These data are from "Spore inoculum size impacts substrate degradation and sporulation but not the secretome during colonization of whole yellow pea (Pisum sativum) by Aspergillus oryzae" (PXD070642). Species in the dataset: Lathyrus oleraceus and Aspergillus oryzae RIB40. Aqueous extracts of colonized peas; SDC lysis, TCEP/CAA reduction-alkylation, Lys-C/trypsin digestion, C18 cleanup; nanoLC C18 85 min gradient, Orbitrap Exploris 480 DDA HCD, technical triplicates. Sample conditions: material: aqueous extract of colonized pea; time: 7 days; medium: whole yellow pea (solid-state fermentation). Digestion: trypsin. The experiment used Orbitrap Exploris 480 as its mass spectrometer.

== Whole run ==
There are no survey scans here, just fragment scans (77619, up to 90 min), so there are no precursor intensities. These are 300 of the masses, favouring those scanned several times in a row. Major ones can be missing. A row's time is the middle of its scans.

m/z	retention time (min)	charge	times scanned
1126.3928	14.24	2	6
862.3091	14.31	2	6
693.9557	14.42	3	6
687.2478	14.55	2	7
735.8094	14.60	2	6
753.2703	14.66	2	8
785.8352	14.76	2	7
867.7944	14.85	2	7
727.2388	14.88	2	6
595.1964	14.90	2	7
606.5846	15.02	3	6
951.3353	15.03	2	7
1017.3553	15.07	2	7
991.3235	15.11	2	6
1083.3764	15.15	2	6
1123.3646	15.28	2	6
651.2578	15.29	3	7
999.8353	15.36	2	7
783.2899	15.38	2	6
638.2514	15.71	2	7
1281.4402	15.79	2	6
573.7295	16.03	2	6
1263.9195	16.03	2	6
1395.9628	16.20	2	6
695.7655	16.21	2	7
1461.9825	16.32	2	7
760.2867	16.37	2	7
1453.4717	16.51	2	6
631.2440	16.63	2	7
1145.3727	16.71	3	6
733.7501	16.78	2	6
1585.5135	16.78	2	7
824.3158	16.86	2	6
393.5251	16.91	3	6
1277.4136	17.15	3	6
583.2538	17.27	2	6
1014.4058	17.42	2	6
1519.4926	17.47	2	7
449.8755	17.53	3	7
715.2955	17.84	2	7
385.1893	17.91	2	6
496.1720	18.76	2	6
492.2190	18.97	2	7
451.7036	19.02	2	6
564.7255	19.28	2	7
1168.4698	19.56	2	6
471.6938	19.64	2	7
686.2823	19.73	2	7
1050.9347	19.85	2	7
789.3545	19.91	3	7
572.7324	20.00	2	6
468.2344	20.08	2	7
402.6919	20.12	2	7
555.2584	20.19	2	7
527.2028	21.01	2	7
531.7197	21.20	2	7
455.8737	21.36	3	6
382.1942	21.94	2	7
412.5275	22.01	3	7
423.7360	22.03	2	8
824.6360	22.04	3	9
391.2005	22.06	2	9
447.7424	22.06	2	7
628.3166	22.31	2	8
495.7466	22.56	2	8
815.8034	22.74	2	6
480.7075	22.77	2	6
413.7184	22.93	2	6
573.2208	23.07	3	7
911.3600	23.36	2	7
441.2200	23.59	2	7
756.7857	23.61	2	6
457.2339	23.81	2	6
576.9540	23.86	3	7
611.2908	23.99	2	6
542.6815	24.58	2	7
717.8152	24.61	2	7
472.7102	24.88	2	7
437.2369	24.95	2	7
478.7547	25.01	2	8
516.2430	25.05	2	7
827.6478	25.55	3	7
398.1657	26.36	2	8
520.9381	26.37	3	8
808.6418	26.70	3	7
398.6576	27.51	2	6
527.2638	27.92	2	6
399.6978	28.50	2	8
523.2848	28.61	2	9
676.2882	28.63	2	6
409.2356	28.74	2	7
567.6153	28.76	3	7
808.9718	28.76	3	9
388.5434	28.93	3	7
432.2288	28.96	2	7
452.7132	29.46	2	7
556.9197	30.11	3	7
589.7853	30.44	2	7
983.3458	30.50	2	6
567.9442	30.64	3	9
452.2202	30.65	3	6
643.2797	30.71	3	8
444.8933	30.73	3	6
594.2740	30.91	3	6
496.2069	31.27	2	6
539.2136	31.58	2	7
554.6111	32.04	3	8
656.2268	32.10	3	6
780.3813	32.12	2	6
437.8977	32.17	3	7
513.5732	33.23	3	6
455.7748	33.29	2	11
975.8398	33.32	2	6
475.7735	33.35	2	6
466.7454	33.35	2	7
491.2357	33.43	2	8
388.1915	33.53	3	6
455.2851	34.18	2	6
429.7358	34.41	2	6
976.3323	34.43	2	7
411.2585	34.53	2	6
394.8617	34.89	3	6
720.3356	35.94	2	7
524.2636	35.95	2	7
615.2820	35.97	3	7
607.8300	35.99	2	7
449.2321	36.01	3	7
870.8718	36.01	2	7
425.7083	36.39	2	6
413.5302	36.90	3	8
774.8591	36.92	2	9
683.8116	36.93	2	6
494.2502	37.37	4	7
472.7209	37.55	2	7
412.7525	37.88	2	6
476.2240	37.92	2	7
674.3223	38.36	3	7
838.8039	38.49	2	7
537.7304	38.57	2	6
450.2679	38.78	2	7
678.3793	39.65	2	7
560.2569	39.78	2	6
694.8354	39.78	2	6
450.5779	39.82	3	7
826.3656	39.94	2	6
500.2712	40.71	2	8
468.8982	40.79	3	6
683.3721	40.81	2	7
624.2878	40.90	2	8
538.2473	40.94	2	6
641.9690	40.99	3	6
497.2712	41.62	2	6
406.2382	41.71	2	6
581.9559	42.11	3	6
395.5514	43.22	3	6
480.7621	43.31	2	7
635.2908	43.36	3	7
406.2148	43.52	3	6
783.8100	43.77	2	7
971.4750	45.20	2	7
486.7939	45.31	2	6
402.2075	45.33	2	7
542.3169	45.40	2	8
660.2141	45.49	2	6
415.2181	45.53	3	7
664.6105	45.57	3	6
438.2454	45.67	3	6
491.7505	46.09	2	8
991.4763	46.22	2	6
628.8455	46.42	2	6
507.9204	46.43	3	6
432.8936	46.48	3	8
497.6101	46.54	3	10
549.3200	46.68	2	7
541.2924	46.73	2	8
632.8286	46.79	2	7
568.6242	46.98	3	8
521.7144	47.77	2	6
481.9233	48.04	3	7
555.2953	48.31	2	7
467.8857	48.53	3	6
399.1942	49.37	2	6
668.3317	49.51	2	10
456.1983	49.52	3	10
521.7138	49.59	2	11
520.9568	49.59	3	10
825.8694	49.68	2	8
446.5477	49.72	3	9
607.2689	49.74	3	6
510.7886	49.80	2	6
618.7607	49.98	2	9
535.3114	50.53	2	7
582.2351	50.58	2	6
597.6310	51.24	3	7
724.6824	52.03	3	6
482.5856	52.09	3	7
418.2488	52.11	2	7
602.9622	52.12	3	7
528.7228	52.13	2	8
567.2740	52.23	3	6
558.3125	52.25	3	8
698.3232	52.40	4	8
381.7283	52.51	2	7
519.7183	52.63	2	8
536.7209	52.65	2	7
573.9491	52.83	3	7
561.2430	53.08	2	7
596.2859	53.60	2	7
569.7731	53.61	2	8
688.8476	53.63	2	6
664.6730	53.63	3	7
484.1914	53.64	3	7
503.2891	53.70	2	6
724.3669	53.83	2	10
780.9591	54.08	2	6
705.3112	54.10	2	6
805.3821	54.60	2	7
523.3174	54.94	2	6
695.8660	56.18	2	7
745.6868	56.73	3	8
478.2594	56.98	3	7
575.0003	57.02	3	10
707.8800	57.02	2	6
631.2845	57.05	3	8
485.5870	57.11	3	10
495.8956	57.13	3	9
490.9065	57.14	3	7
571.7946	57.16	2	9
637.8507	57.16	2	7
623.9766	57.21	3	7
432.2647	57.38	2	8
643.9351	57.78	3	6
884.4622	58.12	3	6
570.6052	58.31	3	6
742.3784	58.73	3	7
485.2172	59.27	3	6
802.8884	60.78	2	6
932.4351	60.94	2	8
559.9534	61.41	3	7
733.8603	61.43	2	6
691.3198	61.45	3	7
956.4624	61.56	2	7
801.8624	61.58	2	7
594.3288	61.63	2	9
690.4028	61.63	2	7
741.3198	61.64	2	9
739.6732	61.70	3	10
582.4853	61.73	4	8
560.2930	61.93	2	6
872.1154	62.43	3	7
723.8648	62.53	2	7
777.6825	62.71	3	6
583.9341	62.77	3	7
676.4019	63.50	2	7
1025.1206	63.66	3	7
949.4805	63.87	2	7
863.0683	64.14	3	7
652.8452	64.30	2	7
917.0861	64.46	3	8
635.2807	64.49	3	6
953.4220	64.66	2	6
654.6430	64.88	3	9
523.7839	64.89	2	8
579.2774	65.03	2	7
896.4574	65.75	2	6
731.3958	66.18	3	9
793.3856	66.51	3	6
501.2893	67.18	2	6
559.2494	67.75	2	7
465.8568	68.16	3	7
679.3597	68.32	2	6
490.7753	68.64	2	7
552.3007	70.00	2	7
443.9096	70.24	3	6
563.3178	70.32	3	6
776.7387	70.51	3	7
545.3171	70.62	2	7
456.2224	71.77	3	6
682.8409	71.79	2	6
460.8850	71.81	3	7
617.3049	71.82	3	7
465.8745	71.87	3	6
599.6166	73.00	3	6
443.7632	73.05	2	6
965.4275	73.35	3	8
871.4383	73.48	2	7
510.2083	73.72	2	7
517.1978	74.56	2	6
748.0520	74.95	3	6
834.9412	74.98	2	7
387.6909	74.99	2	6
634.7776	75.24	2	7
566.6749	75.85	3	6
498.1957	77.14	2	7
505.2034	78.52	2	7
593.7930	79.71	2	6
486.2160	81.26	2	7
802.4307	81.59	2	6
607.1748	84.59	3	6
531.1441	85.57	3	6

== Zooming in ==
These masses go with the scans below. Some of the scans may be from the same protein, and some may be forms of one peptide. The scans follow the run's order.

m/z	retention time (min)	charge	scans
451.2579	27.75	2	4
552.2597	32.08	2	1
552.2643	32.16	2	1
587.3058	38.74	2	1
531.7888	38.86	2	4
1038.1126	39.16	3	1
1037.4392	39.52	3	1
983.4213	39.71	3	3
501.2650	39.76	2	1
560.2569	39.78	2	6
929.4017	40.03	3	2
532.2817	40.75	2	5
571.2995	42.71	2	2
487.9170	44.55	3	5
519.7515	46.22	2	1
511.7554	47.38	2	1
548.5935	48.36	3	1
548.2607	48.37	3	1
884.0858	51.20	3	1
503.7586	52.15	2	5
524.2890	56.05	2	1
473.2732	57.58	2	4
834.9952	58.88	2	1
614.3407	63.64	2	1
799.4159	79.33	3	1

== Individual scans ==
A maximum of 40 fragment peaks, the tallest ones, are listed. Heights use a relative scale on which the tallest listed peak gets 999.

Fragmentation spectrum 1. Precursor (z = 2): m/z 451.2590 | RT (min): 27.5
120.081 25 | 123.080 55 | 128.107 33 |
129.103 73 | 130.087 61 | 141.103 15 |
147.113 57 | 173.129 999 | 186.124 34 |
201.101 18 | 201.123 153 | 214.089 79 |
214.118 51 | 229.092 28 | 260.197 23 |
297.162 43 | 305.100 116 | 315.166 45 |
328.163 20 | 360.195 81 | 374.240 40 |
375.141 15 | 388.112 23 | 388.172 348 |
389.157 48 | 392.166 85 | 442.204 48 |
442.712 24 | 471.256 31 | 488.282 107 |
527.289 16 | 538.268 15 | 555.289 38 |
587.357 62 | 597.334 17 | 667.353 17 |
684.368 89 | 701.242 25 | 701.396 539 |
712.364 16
Marked peaks: 147.113 is y1 +K | 260.197 is y2 +L | 374.240 is y3 +N | 488.282 is y4 +N | 587.357 is y5 +V | 701.396 is y6 +N | 201.123 is b2 +TV | 315.166 is b3 +N | 129.103 is y1-H2O | 130.087 is y1-NH3 | 471.256 is y4-NH3 | 684.368 is y6-NH3 | 173.129 is a2 | 186.124 is VN-CO internal | 214.118 is VN internal | 229.092 is NN internal | 328.163 is NVN internal | 442.204 is NVNN internal
Peptide matches: {"TVNVNNLK": "very high"}
From: DNA, SC023 (AO090023000905, Q2UGB5)

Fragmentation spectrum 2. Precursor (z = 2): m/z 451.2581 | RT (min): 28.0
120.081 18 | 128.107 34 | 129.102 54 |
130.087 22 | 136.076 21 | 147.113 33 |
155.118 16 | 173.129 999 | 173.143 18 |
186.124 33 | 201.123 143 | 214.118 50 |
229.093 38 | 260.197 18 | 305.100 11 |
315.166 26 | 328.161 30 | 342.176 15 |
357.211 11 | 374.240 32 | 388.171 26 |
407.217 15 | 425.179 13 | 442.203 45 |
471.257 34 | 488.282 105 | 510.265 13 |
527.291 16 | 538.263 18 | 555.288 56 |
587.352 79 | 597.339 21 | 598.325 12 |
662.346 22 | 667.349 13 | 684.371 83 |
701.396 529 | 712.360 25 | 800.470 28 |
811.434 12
Same precursor as scan 1 and at about the same time. Shared peaks include that scan's b2, b3, y1, y2, y3, y4, y5 and y6.
Marked peaks: 147.113 is y1 +K | 260.197 is y2 +L | 374.240 is y3 +N | 488.282 is y4 +N | 587.352 is y5 +V | 701.396 is y6 +N | 800.470 is y7 +V | 201.123 is b2 +TV | 315.166 is b3 +N | 129.102 is y1-H2O | 130.087 is y1-NH3 | 357.211 is y3-NH3 | 471.257 is y4-NH3 | 684.371 is y6-NH3 | 510.265 is b5-H2O | 173.129 is a2 | 186.124 is VN-CO internal | 214.118 is VN internal | 229.093 is NN internal | 328.161 is NVN internal | 342.176 is NNL internal | 442.203 is NVNN internal
Peptide matches: {"TVNVNNLK": "very high"}
From: DNA, SC023 (AO090023000905, Q2UGB5)

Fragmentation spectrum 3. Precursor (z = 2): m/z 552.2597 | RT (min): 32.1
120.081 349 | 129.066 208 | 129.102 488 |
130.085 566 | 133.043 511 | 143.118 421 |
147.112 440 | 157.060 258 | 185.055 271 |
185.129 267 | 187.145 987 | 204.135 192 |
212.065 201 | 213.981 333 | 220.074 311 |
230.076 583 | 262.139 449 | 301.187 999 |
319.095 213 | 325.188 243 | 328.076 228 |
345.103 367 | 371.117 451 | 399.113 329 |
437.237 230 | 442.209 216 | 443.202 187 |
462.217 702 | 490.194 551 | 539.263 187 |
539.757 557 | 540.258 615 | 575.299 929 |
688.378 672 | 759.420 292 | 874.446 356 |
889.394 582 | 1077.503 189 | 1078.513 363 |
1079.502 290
Marked peaks: 147.112 is y1 +K | 262.139 is y2 +D | 462.217 is y4 +AE | 575.299 is y5 +L | 688.378 is y6 +I | 759.420 is y7 +A | 874.446 is y8 +D | 230.076 is b2 +DN | 345.103 is b3 +D | 129.102 is y1-H2O | 130.085 is y1-NH3 | 212.065 is b2-H2O | 328.076 is b3-NH3 | 399.113 is b4-NH3
Peptide matches: {"DNDAILAEDK": "high"}
From: Adenosine kinase (AO090009000617, Q2UTS1)

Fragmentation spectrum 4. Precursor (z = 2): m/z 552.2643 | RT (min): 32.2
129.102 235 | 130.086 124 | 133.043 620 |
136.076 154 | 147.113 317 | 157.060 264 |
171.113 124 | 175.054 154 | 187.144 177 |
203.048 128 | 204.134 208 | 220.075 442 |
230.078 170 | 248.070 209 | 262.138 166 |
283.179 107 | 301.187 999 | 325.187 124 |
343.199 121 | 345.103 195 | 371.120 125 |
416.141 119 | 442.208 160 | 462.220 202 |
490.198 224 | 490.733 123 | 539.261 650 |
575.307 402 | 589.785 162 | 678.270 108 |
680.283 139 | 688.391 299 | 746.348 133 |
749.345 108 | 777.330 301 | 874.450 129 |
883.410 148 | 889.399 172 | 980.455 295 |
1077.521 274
Same precursor as scan 3 and at about the same time. The peaks in common include scan 3's b2, b3, y1, y2, y4, y5, y6 and y8.
Marked peaks: 147.113 is y1 +K | 262.138 is y2 +D | 462.220 is y4 +AE | 575.307 is y5 +L | 688.391 is y6 +I | 874.450 is y8 +DA | 230.078 is b2 +DN | 345.103 is b3 +D | 416.141 is b4 +A | 129.102 is y1-H2O | 130.086 is y1-NH3
Peptide matches: {"DNDAILAEDK": "very high"}
From: Adenosine kinase (AO090009000617, Q2UTS1)

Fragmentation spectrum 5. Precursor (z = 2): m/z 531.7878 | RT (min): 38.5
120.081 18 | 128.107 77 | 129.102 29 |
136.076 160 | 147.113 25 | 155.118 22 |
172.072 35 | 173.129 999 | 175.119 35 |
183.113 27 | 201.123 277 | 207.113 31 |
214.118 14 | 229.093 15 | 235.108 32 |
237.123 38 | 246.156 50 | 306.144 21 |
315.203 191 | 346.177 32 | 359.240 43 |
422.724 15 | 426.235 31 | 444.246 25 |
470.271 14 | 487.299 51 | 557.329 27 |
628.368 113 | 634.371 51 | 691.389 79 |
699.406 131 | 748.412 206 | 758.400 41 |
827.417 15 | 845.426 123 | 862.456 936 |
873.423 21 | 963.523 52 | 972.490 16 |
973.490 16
Marked peaks: 175.119 is y1 +R | 246.156 is y2 +A | 359.240 is y3 +I | 487.299 is y4 +Q | 634.371 is y5 +F | 691.389 is y6 +G | 748.412 is y7 +G | 862.456 is y8 +N | 201.123 is b2 +TV | 470.271 is y4-NH3 | 845.426 is y8-NH3 | 183.113 is b2-H2O | 173.129 is a2 | 172.072 is NG internal | 214.118 is VN internal | 229.093 is NGG internal | 120.081 is imm(F)
Peptide matches: {"TVNGGFQIAR": "very high"}
From: DNA, SC023 (AO090023000905, Q2UGB5)

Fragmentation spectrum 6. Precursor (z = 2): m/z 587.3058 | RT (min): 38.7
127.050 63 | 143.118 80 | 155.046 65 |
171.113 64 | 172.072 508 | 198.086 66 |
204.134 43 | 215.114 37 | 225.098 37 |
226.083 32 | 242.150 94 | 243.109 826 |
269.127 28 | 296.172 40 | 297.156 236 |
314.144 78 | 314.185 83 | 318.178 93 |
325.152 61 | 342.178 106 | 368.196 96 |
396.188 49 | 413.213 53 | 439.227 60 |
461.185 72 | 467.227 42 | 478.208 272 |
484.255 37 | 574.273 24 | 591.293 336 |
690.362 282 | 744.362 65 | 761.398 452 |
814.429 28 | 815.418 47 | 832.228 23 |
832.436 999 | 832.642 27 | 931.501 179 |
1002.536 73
Marked peaks: 204.134 is y2 +GK | 591.293 is y5 +YSH | 761.398 is y7 +GI | 931.501 is y9 +GL | 1002.536 is y10 +A | 172.072 is b2 +GN | 243.109 is b3 +A | 413.213 is b5 +GL | 744.362 is y7-NH3 | 155.046 is b2-NH3 | 225.098 is b3-H2O | 226.083 is b3-NH3 | 396.188 is b5-NH3 | 215.114 is a3 | 143.118 is GL-CO internal | 171.113 is GL internal | 242.150 is AGL internal
Peptide matches: {"GNAGLGIYSHGK": "very low", "GANGLGIYSHGK": "very low"}

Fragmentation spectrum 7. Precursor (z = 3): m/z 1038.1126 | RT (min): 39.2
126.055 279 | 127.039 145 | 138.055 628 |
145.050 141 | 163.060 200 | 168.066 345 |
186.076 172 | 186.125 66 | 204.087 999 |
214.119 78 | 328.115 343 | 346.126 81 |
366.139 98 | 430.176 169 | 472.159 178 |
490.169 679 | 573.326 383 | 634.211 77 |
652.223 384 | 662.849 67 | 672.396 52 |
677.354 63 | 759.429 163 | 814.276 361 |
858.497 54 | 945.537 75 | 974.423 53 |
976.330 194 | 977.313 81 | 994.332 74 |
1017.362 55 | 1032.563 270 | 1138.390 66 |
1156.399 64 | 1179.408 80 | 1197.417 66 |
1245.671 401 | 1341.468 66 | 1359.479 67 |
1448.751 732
Marked peaks: 573.326 is y5 | 672.396 is y6 +V | 759.429 is y7 +S | 858.497 is y8 +V | 945.537 is y9 +S | 1032.563 is y10 +S | 214.119 is b2 +NV | 186.125 is a2 | 138.055 is HexNAc fragment oxonium | 168.066 is HexNAc-2H2O oxonium | 186.076 is HexNAc-H2O oxonium | 204.087 is HexNAc oxonium | 366.139 is HexHexNAc oxonium | 1245.671 is Y0 | 1448.751 is Y1
Peptide matches: {"N[Glycan:HexNAc2Hex9]VSSVSVPSLEK picked at isotope +2": "high"}
From: DNA, SC023 (AO090023000905, Q2UGB5)

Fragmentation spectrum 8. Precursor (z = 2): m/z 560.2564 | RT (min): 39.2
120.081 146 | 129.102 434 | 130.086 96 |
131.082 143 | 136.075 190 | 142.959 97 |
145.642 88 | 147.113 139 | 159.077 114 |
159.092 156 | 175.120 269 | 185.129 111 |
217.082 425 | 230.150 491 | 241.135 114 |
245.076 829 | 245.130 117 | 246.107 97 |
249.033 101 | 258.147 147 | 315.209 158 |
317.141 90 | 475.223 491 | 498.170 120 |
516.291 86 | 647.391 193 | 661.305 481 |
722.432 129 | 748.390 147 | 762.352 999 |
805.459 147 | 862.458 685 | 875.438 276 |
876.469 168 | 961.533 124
Marked peaks: 175.120 is y1 +R | 475.223 is y4 +GNE | 661.305 is y5 +W | 762.352 is y6 +T | 875.438 is y7 +I | 245.076 is b2 +DE | 217.082 is a2 | 159.092 is imm(W)
Peptide matches: {"DEITWGNER": "very high"}
From: DNA, SC038 (AO090038000156, Q2U373)

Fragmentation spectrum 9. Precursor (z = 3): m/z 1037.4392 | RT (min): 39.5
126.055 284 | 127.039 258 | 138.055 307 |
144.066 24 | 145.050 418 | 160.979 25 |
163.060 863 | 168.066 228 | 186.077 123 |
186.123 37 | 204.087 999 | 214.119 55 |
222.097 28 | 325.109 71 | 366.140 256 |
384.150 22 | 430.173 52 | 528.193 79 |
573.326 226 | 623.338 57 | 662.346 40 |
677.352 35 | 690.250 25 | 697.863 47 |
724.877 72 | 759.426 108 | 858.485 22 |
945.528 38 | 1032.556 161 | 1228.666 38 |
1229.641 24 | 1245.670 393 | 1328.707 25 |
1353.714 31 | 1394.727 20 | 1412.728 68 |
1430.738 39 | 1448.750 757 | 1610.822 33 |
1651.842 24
Marked peaks: 573.326 is y5 | 759.426 is y7 +SV | 945.528 is y9 +SV | 1032.556 is y10 +S | 214.119 is b2 +NV | 186.123 is a2 | 138.055 is HexNAc fragment oxonium | 144.066 is HexNAc fragment oxonium | 168.066 is HexNAc-2H2O oxonium | 186.077 is HexNAc-H2O oxonium | 204.087 is HexNAc oxonium | 366.140 is HexHexNAc oxonium | 528.193 is Hex2HexNAc oxonium | 623.338 is Y0^2 | 724.877 is Y1^2 | 1245.670 is Y0 | 1448.750 is Y1 | 1651.842 is Y2
Peptide matches: {"N[Glycan:HexNAc2Hex9]VSSVSVPSLEK": "high"}
From: DNA, SC023 (AO090023000905, Q2UGB5)

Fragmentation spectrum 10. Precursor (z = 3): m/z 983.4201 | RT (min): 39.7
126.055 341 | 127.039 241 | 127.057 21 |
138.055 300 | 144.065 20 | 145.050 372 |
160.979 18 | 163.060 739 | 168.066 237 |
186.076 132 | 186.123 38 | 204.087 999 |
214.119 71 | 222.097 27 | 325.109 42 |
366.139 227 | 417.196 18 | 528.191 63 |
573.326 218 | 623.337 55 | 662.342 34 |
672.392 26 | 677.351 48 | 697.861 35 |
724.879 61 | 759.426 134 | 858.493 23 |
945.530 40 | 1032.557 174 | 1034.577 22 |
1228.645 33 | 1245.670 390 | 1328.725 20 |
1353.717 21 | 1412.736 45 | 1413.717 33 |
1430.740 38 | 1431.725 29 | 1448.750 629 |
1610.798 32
Marked peaks: 573.326 is y5 | 672.392 is y6 +V | 759.426 is y7 +S | 858.493 is y8 +V | 945.530 is y9 +S | 1032.557 is y10 +S | 214.119 is b2 +NV | 186.123 is a2 | 138.055 is HexNAc fragment oxonium | 144.065 is HexNAc fragment oxonium | 168.066 is HexNAc-2H2O oxonium | 186.076 is HexNAc-H2O oxonium | 204.087 is HexNAc oxonium | 366.139 is HexHexNAc oxonium | 528.191 is Hex2HexNAc oxonium | 623.337 is Y0^2 | 724.879 is Y1^2 | 1245.670 is Y0 | 1448.750 is Y1
Peptide matches: {"N[Glycan:HexNAc2Hex8]VSSVSVPSLEK": "high"}
From: DNA, SC023 (AO090023000905, Q2UGB5)

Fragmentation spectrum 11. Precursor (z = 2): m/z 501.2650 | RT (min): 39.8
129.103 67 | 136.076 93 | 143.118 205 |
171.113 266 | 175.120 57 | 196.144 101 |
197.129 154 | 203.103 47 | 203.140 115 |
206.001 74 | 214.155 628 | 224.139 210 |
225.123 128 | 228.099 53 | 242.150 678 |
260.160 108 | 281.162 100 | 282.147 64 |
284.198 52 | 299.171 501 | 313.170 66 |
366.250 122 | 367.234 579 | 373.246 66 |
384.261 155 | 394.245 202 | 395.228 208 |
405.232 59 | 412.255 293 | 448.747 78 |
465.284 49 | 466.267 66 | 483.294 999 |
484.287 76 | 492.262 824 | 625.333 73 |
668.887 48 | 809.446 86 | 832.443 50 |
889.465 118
Marked peaks: nothing assigned
Peptide matches: unassigned

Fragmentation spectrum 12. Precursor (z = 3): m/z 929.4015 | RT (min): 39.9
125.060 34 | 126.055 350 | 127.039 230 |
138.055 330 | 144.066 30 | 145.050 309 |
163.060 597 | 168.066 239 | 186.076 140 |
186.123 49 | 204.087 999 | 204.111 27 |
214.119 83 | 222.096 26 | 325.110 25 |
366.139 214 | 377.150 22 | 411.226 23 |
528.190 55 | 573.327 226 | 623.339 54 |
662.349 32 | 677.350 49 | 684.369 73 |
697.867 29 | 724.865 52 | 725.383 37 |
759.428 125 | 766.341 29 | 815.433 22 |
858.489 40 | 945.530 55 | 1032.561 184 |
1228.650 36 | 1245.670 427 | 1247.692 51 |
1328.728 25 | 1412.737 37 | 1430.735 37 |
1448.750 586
Marked peaks: 573.327 is y5 | 759.428 is y7 +SV | 858.489 is y8 +V | 945.530 is y9 +S | 1032.561 is y10 +S | 214.119 is b2 +NV | 186.123 is a2 | 138.055 is HexNAc fragment oxonium | 144.066 is HexNAc fragment oxonium | 168.066 is HexNAc-2H2O oxonium | 186.076 is HexNAc-H2O oxonium | 204.087 is HexNAc oxonium | 366.139 is HexHexNAc oxonium | 528.190 is Hex2HexNAc oxonium | 623.339 is Y0^2 | 1245.670 is Y0 | 1448.750 is Y1
Peptide matches: {"N[Glycan:HexNAc2Hex7]VSSVSVPSLEK": "high"}
From: DNA, SC023 (AO090023000905, Q2UGB5)

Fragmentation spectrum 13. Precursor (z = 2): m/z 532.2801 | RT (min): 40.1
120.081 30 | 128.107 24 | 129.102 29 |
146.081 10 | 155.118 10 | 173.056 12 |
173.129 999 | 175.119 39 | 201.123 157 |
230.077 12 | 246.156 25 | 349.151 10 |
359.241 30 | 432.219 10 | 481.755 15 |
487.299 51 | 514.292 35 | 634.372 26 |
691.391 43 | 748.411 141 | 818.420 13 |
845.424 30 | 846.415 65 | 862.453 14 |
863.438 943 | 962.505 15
Compared with scan 5, the neutral mass is about 0.98 Da heavier. Shared peaks include that scan's b2, y1, y2, y3, y4, y5, y6 and y7. Shifted by that mass: that scan's y8 to 863.438.
Marked peaks: 175.119 is y1 +R | 246.156 is y2 +A | 359.241 is y3 +I | 487.299 is y4 +Q | 634.372 is y5 +F | 691.391 is y6 +G | 748.411 is y7 +G | 863.438 is y8 +N[Deamidated] | 432.219 is y8^2 | 962.505 is y9 +V | 481.755 is y9^2 | 201.123 is b2 +TV | 846.415 is y8-NH3 | 173.129 is a2 | 173.056 is N[Deamidated]G internal | 230.077 is N[Deamidated]GG internal | 120.081 is imm(F)
Peptide matches: {"TVN[Deamidated]GGFQIAR": "very high"}
From: DNA, SC023 (AO090023000905, Q2UGB5)

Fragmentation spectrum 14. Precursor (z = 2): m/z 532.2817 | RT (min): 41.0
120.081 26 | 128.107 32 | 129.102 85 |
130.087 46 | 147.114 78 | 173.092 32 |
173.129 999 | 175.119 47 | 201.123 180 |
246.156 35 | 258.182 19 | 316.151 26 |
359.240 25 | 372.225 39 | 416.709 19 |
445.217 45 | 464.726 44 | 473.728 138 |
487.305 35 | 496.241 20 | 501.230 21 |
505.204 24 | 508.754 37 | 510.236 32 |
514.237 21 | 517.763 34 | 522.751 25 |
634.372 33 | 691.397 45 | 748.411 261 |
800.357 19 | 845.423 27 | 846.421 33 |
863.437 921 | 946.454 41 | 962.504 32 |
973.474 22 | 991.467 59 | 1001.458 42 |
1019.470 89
Same precursor as scan 13. Shared peaks include scan 13's y1, y2, y3, y4, y5, y7, y8 and y9.
Marked peaks: 175.119 is y1 +R | 246.156 is y2 +A | 359.240 is y3 +I | 487.305 is y4 +Q | 634.372 is y5 +F | 748.411 is y7 +GG | 863.437 is y8 +N[Deamidated] | 962.504 is y9 +V | 201.123 is b2 +TV | 316.151 is b3 +N[Deamidated] | 173.129 is a2 | 120.081 is imm(F)
Peptide matches: {"TVN[Deamidated]GGFQIAR": "very high"}
From: DNA, SC023 (AO090023000905, Q2UGB5)

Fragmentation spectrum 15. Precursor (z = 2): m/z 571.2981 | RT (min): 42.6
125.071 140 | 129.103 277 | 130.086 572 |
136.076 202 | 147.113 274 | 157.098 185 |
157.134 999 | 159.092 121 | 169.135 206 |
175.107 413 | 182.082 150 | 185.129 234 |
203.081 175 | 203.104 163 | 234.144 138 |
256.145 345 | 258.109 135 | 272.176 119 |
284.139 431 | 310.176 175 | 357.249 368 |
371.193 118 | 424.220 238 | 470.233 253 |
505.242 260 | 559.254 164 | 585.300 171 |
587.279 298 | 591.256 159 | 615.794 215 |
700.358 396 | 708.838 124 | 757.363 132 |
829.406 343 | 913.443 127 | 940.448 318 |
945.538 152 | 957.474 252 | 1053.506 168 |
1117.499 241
Marked peaks: 147.113 is y1 +K | 310.176 is y2 +Y | 424.220 is y3 +N | 587.279 is y4 +Y | 700.358 is y5 +L | 829.406 is y6 +E | 957.474 is y7 +Q | 185.129 is b2 +AI | 129.103 is y1-H2O | 130.086 is y1-NH3 | 940.448 is y7-NH3 | 470.233 is y7-H2O^2 | 1053.506 is y8-NH3 | 157.134 is a2 | 258.109 is QE internal | 371.193 is IQE internal | 136.076 is imm(Y)
Peptide matches: {"AIQELYNYK": "very high"}
From: DNA, SC038 (AO090038000156, Q2U373)

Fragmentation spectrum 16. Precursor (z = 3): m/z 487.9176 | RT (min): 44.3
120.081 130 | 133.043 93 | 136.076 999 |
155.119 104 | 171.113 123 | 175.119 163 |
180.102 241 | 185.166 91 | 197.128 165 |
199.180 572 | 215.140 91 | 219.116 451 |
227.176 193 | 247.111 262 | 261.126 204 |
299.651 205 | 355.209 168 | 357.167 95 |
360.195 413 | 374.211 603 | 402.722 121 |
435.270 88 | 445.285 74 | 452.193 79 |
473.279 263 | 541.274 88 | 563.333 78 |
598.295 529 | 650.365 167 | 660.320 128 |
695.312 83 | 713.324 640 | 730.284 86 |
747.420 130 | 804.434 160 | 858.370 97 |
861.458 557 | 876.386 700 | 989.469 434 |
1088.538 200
Marked peaks: 175.119 is y1 +R | 374.211 is y3 +AQ | 473.279 is y4 +V | 861.458 is y7 +QM[Oxidation]I | 876.386 is b8 | 989.469 is b9 +I | 1088.538 is b10 +V | 858.370 is b8-H2O | 360.195 is M[Oxidation]IV internal
Peptide matches: {"TEDAIAQM[Oxidation]IVAQR": "high"}
From: DNA, SC011 (AO090011000238, Q2U0Z3)
Probably mixed in: LGGPSQFIR (2+, m/z 487.78): 171.113 is b2 | 435.270 is y3 | 563.333 is y4 | 650.365 is y5 | 747.420 is y6 | 804.434 is y7

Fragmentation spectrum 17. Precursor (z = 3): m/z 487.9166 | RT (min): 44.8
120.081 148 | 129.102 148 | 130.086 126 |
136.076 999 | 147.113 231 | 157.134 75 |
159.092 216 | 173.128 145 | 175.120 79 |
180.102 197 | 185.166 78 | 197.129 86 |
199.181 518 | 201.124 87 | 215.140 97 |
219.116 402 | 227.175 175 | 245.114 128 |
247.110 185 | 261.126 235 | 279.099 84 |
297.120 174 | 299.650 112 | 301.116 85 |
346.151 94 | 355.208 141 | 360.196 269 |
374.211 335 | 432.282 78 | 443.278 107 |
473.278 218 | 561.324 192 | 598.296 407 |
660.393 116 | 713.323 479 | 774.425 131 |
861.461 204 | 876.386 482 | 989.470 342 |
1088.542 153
The same neutral mass and time as scan 16, whose b8, b9, b10, y3, y4 and y7 are here too. So this is probably the same peptide, although on its own this scan gives no match.
Marked peaks: nothing assigned
Peptide matches: unassigned

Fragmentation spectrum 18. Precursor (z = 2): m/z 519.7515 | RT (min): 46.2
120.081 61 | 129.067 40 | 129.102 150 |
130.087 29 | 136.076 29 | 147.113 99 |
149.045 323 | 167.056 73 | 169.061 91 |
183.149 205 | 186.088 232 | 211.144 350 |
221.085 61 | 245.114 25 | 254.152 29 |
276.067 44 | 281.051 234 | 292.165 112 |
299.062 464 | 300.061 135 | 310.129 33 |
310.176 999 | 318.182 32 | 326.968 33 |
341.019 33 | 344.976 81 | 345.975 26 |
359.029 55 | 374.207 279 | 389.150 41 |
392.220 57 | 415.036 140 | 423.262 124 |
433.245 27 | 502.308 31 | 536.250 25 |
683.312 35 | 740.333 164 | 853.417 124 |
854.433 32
Marked peaks: 147.113 is y1 +K | 318.182 is y3 +GN | 536.250 is y4 +W[Dioxidation] | 683.312 is y5 +F | 740.333 is y6 +G | 853.417 is y7 +L | 186.088 is b2 +GQ | 129.102 is y1-H2O | 130.087 is y1-NH3 | 169.061 is b2-NH3 | 120.081 is imm(F)
Peptide matches: {"GQLGFW[Dioxidation]GNK": "high"}
From: DNA, SC023 (AO090023000905, Q2UGB5)

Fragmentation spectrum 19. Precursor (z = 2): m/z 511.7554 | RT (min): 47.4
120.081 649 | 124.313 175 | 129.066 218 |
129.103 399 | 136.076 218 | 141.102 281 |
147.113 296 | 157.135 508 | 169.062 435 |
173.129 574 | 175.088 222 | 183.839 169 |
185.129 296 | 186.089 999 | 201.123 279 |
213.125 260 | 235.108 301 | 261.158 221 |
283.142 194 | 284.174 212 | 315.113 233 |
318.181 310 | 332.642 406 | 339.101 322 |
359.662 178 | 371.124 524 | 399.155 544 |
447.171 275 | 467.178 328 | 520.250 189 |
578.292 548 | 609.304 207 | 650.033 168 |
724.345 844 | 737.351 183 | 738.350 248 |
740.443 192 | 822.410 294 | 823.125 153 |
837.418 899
Relative to scan 18, this peptide measures about 15.99 Da lighter. Shared peaks include that scan's b2, y1 and y3. Shifted by that mass: that scan's y4 to 520.250, y6 to 724.345, y7 to 837.418.
Marked peaks: 147.113 is y1 +K | 261.158 is y2 +N | 318.181 is y3 +G | 520.250 is y4 +W[Oxidation] | 724.345 is y6 +GF | 837.418 is y7 +L | 186.089 is b2 +GQ | 129.103 is y1-H2O | 169.062 is b2-NH3 | 120.081 is imm(F)
Peptide matches: {"GQLGFW[Oxidation]GNK": "high"}
From: DNA, SC023 (AO090023000905, Q2UGB5)

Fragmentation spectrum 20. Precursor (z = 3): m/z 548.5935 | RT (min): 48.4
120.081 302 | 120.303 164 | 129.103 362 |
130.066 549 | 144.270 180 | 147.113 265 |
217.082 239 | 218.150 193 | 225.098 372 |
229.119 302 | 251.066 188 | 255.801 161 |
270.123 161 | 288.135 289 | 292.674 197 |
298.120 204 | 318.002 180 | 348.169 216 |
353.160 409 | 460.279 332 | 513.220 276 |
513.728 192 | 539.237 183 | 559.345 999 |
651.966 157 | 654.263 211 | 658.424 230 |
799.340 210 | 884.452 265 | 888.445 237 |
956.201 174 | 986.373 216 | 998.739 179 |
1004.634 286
Marked peaks: 147.113 is y1 +K | 218.150 is y2 +A | 460.279 is y4 +EI | 559.345 is y5 +V | 225.098 is b2 +SH | 353.160 is b3 +Q | 539.237 is b4 +W | 270.123 is b4^2 | 654.263 is b5 +D | 129.103 is y1-H2O
Peptide matches: {"SHQWDTDDVVEIAK picked at isotope +1": "very high"}
From: Adenosine kinase (AO090009000617, Q2UTS1)

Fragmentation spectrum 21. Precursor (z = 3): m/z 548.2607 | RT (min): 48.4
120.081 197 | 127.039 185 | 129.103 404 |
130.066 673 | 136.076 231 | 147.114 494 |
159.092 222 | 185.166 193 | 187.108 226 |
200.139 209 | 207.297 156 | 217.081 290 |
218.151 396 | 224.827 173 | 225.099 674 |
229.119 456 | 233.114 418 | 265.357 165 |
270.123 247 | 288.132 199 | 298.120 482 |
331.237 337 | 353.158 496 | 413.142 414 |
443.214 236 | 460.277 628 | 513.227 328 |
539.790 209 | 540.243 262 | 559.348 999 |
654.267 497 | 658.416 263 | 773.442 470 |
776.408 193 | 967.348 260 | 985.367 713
Marked peaks: 147.114 is y1 +K | 218.151 is y2 +A | 331.237 is y3 +I | 460.277 is y4 +E | 559.348 is y5 +V | 658.416 is y6 +V | 773.442 is y7 +D | 225.099 is b2 +SH | 353.158 is b3 +Q | 270.123 is b4^2 +W | 654.267 is b5 +D | 985.367 is b8 +TDD | 129.103 is y1-H2O | 200.139 is y2-H2O | 967.348 is b8-H2O | 217.081 is DT internal | 229.119 is VE internal | 443.214 is DVVE internal | 159.092 is imm(W)
Peptide matches: {"SHQWDTDDVVEIAK": "very high"}
From: Adenosine kinase (AO090009000617, Q2UTS1)

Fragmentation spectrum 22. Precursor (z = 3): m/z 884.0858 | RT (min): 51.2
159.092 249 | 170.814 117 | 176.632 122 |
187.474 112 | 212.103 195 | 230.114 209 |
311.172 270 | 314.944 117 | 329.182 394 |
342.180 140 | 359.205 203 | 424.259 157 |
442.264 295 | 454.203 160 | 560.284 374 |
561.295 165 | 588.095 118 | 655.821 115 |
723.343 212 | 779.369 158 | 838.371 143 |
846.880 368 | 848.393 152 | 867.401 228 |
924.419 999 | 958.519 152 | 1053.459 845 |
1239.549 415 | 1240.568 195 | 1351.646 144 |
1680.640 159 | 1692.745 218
Marked peaks: 359.205 is y3 +PSR | 560.284 is y6 +GGS | 723.343 is y7 +Y | 867.401 is y9 +GS | 924.419 is y10 +G | 1053.459 is y11 +E | 1239.549 is y12 +W | 1692.745 is y16 | 846.880 is y16^2 | 230.114 is b3 +GAT | 329.182 is b4 +V | 442.264 is b5 +I | 958.519 is b10 | 342.180 is y3-NH3 | 454.203 is y10-NH3^2 | 838.371 is y16-NH3^2 | 212.103 is b3-H2O | 311.172 is b4-H2O | 424.259 is b5-H2O | 159.092 is imm(W)
Peptide matches: {"GATVILSSQTPNNQWEGGSYGGSPSR": "high"}
From: DNA, SC003 (AO090003001268, Q2UJD1)

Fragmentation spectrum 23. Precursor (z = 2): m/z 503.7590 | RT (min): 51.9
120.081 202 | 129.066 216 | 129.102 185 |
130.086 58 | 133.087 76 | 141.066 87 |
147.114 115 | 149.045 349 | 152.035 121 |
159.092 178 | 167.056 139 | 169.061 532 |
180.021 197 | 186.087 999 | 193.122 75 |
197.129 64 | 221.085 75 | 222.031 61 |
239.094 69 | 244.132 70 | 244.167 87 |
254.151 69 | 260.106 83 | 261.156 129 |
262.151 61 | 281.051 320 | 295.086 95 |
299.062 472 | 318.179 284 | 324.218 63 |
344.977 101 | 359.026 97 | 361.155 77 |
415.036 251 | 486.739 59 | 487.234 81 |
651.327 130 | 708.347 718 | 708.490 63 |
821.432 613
Against scan 19, this peptide measures about 15.99 Da lighter. Recurring here: that scan's b2, y1, y2 and y3. Shifted by that mass: that scan's y6 to 708.347, y7 to 821.432.
Marked peaks: 147.114 is y1 +K | 261.156 is y2 +N | 318.179 is y3 +G | 651.327 is y5 +FW | 708.347 is y6 +G | 821.432 is y7 +L | 186.087 is b2 +GQ | 129.102 is y1-H2O | 130.086 is y1-NH3 | 244.132 is y2-NH3 | 487.234 is y4-NH3 | 169.061 is b2-NH3 | 120.081 is imm(F) | 159.092 is imm(W)
Peptide matches: {"GQLGFWGNK": "very high"}
From: DNA, SC023 (AO090023000905, Q2UGB5)

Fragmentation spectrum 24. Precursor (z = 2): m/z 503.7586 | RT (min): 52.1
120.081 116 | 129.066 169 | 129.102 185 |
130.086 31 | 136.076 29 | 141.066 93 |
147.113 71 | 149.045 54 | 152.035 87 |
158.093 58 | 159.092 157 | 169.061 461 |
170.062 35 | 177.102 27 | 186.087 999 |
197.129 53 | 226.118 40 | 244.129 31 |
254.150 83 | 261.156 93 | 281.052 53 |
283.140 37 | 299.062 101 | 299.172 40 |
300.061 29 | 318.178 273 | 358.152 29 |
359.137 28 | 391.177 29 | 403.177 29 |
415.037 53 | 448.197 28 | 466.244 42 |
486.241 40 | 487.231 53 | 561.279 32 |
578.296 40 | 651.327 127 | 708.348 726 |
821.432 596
The same precursor as scan 23 and at about the same time. The peaks in common include that scan's b2, y1, y2, y3, y5, y6 and y7.
Marked peaks: 147.113 is y1 +K | 261.156 is y2 +N | 318.178 is y3 +G | 651.327 is y5 +FW | 708.348 is y6 +G | 821.432 is y7 +L | 186.087 is b2 +GQ | 299.172 is b3 +L | 129.102 is y1-H2O | 130.086 is y1-NH3 | 244.129 is y2-NH3 | 487.231 is y4-NH3 | 169.061 is b2-NH3 | 486.241 is b5-NH3 | 158.093 is a2 | 358.152 is WGN internal | 391.177 is GFW internal | 448.197 is GFWG internal | 120.081 is imm(F) | 159.092 is imm(W) | 170.062 is b2-NH3 isotope
Peptide matches: {"GQLGFWGNK": "very high"}
From: DNA, SC023 (AO090023000905, Q2UGB5)

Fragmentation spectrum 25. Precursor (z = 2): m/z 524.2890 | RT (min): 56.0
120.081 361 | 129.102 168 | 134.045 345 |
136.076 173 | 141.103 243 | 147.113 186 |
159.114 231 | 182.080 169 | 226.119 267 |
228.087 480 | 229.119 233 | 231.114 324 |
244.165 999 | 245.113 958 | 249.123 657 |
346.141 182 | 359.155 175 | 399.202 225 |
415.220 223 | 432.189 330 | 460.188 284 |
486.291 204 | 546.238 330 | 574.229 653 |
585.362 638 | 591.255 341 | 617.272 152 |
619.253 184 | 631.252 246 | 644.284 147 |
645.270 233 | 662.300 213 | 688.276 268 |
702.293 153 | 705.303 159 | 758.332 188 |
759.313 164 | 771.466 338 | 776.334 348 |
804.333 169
Marked peaks: 147.113 is y1 +K | 244.165 is y2 +P | 486.291 is y4 +EI | 585.362 is y5 +V | 771.466 is y7 +SV | 129.102 is y1-H2O | 346.141 is b3-H2O | 249.123 is a2 | 415.220 is SVVE internal | 120.081 is imm(F)
Peptide matches: {"EFSVVEIPK": "very high"}
From: Adenosine kinase (AO090009000617, Q2UTS1)

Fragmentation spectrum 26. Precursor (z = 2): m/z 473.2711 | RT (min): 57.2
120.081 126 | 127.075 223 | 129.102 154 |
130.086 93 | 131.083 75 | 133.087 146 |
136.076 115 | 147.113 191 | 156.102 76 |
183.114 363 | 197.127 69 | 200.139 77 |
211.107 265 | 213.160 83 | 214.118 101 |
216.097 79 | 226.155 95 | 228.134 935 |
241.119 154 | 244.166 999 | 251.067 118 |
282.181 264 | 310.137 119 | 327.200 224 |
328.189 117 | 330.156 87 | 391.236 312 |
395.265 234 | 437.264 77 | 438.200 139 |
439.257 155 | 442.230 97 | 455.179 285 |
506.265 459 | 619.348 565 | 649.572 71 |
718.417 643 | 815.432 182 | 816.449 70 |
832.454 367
Marked peaks: 147.113 is y1 +K | 244.166 is y2 +P | 391.236 is y3 +F | 506.265 is y4 +D | 619.348 is y5 +I | 718.417 is y6 +V | 832.454 is y7 +N | 228.134 is b2 +LN | 327.200 is b3 +V | 129.102 is y1-H2O | 130.086 is y1-NH3 | 226.155 is y2-H2O | 815.432 is y7-NH3 | 211.107 is b2-NH3 | 200.139 is a2 | 213.160 is VI internal | 214.118 is NV internal | 328.189 is VID internal | 442.230 is NVID internal | 120.081 is imm(F)
Peptide matches: {"LNVIDFPK": "very high"}
From: DNA, SC023 (AO090023000905, Q2UGB5)

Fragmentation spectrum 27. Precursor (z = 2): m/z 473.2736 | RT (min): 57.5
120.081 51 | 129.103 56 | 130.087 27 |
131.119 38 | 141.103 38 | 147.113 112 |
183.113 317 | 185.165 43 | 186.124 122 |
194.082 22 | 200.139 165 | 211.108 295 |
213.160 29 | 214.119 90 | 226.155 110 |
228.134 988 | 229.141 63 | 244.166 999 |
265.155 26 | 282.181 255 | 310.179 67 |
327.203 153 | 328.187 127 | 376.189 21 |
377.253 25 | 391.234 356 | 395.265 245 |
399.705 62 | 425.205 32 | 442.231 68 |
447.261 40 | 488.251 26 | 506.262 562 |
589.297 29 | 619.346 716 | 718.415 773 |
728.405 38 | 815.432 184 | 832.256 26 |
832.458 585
The same precursor as scan 26 and at about the same time. Shared peaks include scan 26's b3, y1, y2, y3, y4, y5, y6 and y7.
Marked peaks: 147.113 is y1 +K | 244.166 is y2 +P | 391.234 is y3 +F | 506.262 is y4 +D | 619.346 is y5 +I | 310.179 is y5^2 | 718.415 is y6 +V | 832.458 is y7 +N | 228.134 is b2 +LN | 327.203 is b3 +V | 129.103 is y1-H2O | 130.087 is y1-NH3 | 226.155 is y2-H2O | 488.251 is y4-H2O | 815.432 is y7-NH3 | 211.108 is b2-NH3 | 200.139 is a2 | 185.165 is VI-CO internal | 186.124 is NV-CO internal | 213.160 is VI internal | 214.119 is NV internal | 328.187 is VID internal | 376.189 is IDF internal | 442.231 is NVID internal | 120.081 is imm(F)
Peptide matches: {"LNVIDFPK": "very high"}
From: DNA, SC023 (AO090023000905, Q2UGB5)

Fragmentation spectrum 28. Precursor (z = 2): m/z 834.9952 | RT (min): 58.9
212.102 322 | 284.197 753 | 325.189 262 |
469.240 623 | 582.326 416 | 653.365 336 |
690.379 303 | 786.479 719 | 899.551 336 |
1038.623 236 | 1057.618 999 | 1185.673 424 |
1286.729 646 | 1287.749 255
Marked peaks: 786.479 is y8 | 899.551 is y9 +L | 1057.618 is y11 +GT | 1185.673 is y12 +Q | 1286.729 is y13 +T | 284.197 is b3 +VAI
Peptide matches: {"VAIVTQGTLPTVAATVK": "high"}
From: Adenosine kinase (AO090009000617, Q2UTS1)

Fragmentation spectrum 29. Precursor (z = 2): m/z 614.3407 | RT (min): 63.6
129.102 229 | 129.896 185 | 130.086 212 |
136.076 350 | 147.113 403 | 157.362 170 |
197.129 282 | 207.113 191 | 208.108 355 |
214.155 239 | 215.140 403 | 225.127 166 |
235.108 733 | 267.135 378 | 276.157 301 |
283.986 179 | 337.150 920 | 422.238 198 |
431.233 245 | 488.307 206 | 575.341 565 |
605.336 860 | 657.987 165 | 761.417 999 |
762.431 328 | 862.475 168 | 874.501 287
Marked peaks: 147.113 is y1 +K | 276.157 is y2 +E | 488.307 is y4 +LV | 575.341 is y5 +S | 761.417 is y6 +W | 874.501 is y7 +I | 129.102 is y1-H2O | 130.086 is y1-NH3 | 208.108 is b2-H2O | 337.150 is b3-NH3 | 605.336 is precursor-H2O^2
Peptide matches: {"QPQIWSLVEK": "very high"}
From: Adenosine kinase (AO090009000617, Q2UTS1)

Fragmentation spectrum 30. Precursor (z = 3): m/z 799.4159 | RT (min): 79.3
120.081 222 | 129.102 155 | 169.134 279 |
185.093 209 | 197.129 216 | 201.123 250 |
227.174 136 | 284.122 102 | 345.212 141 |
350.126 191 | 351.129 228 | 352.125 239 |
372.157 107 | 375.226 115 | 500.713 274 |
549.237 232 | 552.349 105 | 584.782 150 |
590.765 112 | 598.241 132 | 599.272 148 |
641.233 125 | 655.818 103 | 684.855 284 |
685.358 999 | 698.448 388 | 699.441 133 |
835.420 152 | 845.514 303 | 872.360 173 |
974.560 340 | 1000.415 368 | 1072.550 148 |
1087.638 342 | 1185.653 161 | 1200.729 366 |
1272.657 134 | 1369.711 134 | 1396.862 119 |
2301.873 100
Marked peaks: 375.226 is y3 +LDK | 698.448 is y6 +PIL | 845.514 is y7 +F | 974.560 is y8 +E | 1087.638 is y9 +L | 1200.729 is y10 +L | 1396.862 is y12 +PV | 372.157 is b7^2 | 872.360 is b8 +E | 1000.415 is b9 +Q | 500.713 is b9^2 | 549.237 is b10^2 +P | 129.102 is y1-H2O | 120.081 is imm(F)
Peptide matches: {"C[Carbamidomethyl]NKPEGGEQPVLLEFPILLDK": "high"}
From: DNA, SC038 (AO090038000156, Q2U373)

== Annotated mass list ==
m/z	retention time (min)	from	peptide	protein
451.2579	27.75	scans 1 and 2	TVNVNNLK	DNA, SC023 (Q2UGB5)
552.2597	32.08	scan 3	DNDAILAEDK	Adenosine kinase (Q2UTS1)
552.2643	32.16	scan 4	DNDAILAEDK	Adenosine kinase (Q2UTS1)
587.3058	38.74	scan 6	GNAGLGIYSHGK (only a guess)	-
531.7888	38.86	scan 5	TVNGGFQIAR	DNA, SC023 (Q2UGB5)
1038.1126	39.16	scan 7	N[Glycan:HexNAc2Hex9]VSSVSVPSLEK picked at isotope +2	DNA, SC023 (Q2UGB5)
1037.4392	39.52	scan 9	N[Glycan:HexNAc2Hex9]VSSVSVPSLEK	DNA, SC023 (Q2UGB5)
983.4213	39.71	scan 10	N[Glycan:HexNAc2Hex8]VSSVSVPSLEK	DNA, SC023 (Q2UGB5)
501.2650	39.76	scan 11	not assigned	-
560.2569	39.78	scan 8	DEITWGNER	DNA, SC038 (Q2U373)
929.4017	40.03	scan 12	N[Glycan:HexNAc2Hex7]VSSVSVPSLEK	DNA, SC023 (Q2UGB5)
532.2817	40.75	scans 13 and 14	TVN[Deamidated]GGFQIAR	DNA, SC023 (Q2UGB5)
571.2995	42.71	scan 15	AIQELYNYK	DNA, SC038 (Q2U373)
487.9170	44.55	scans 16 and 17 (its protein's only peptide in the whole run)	TEDAIAQM[Oxidation]IVAQR	DNA, SC011 (Q2U0Z3) (rests on one peptide)
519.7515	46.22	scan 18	GQLGFW[Dioxidation]GNK	DNA, SC023 (Q2UGB5)
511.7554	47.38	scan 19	GQLGFW[Oxidation]GNK	DNA, SC023 (Q2UGB5)
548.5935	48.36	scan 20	SHQWDTDDVVEIAK picked at isotope +1	Adenosine kinase (Q2UTS1)
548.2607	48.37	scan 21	SHQWDTDDVVEIAK	Adenosine kinase (Q2UTS1)
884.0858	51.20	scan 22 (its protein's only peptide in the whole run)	GATVILSSQTPNNQWEGGSYGGSPSR	DNA, SC003 (Q2UJD1) (rests on one peptide)
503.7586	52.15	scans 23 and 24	GQLGFWGNK	DNA, SC023 (Q2UGB5)
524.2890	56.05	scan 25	EFSVVEIPK	Adenosine kinase (Q2UTS1)
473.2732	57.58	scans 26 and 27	LNVIDFPK	DNA, SC023 (Q2UGB5)
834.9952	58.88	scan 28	VAIVTQGTLPTVAATVK	Adenosine kinase (Q2UTS1)
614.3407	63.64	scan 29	QPQIWSLVEK	Adenosine kinase (Q2UTS1)
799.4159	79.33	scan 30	C[Carbamidomethyl]NKPEGGEQPVLLEFPILLDK	DNA, SC038 (Q2U373)

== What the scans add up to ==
- Scans 1, 2, 5, 7, 9, 10, 12, 13, 14, 18, 19, 23, 24, 26 and 27: 5 peptides of DNA, SC023 (AO090023000905, Q2UGB5). These scans cover residues 173-180, 212-223, 226-234, 267-276 and 280-287 of its 400 residues.
- Scans 3, 4, 20, 21, 25, 28 and 29: 5 peptides of Adenosine kinase (AO090009000617, Q2UTS1). These scans cover residues 38-47, 152-161, 233-246, 261-277 and 286-294 of its 356 residues.
- Scans 8, 15 and 30: 3 peptides of DNA, SC038 (AO090038000156, Q2U373). These scans cover residues 85-114 and 119-127 of its 171 residues.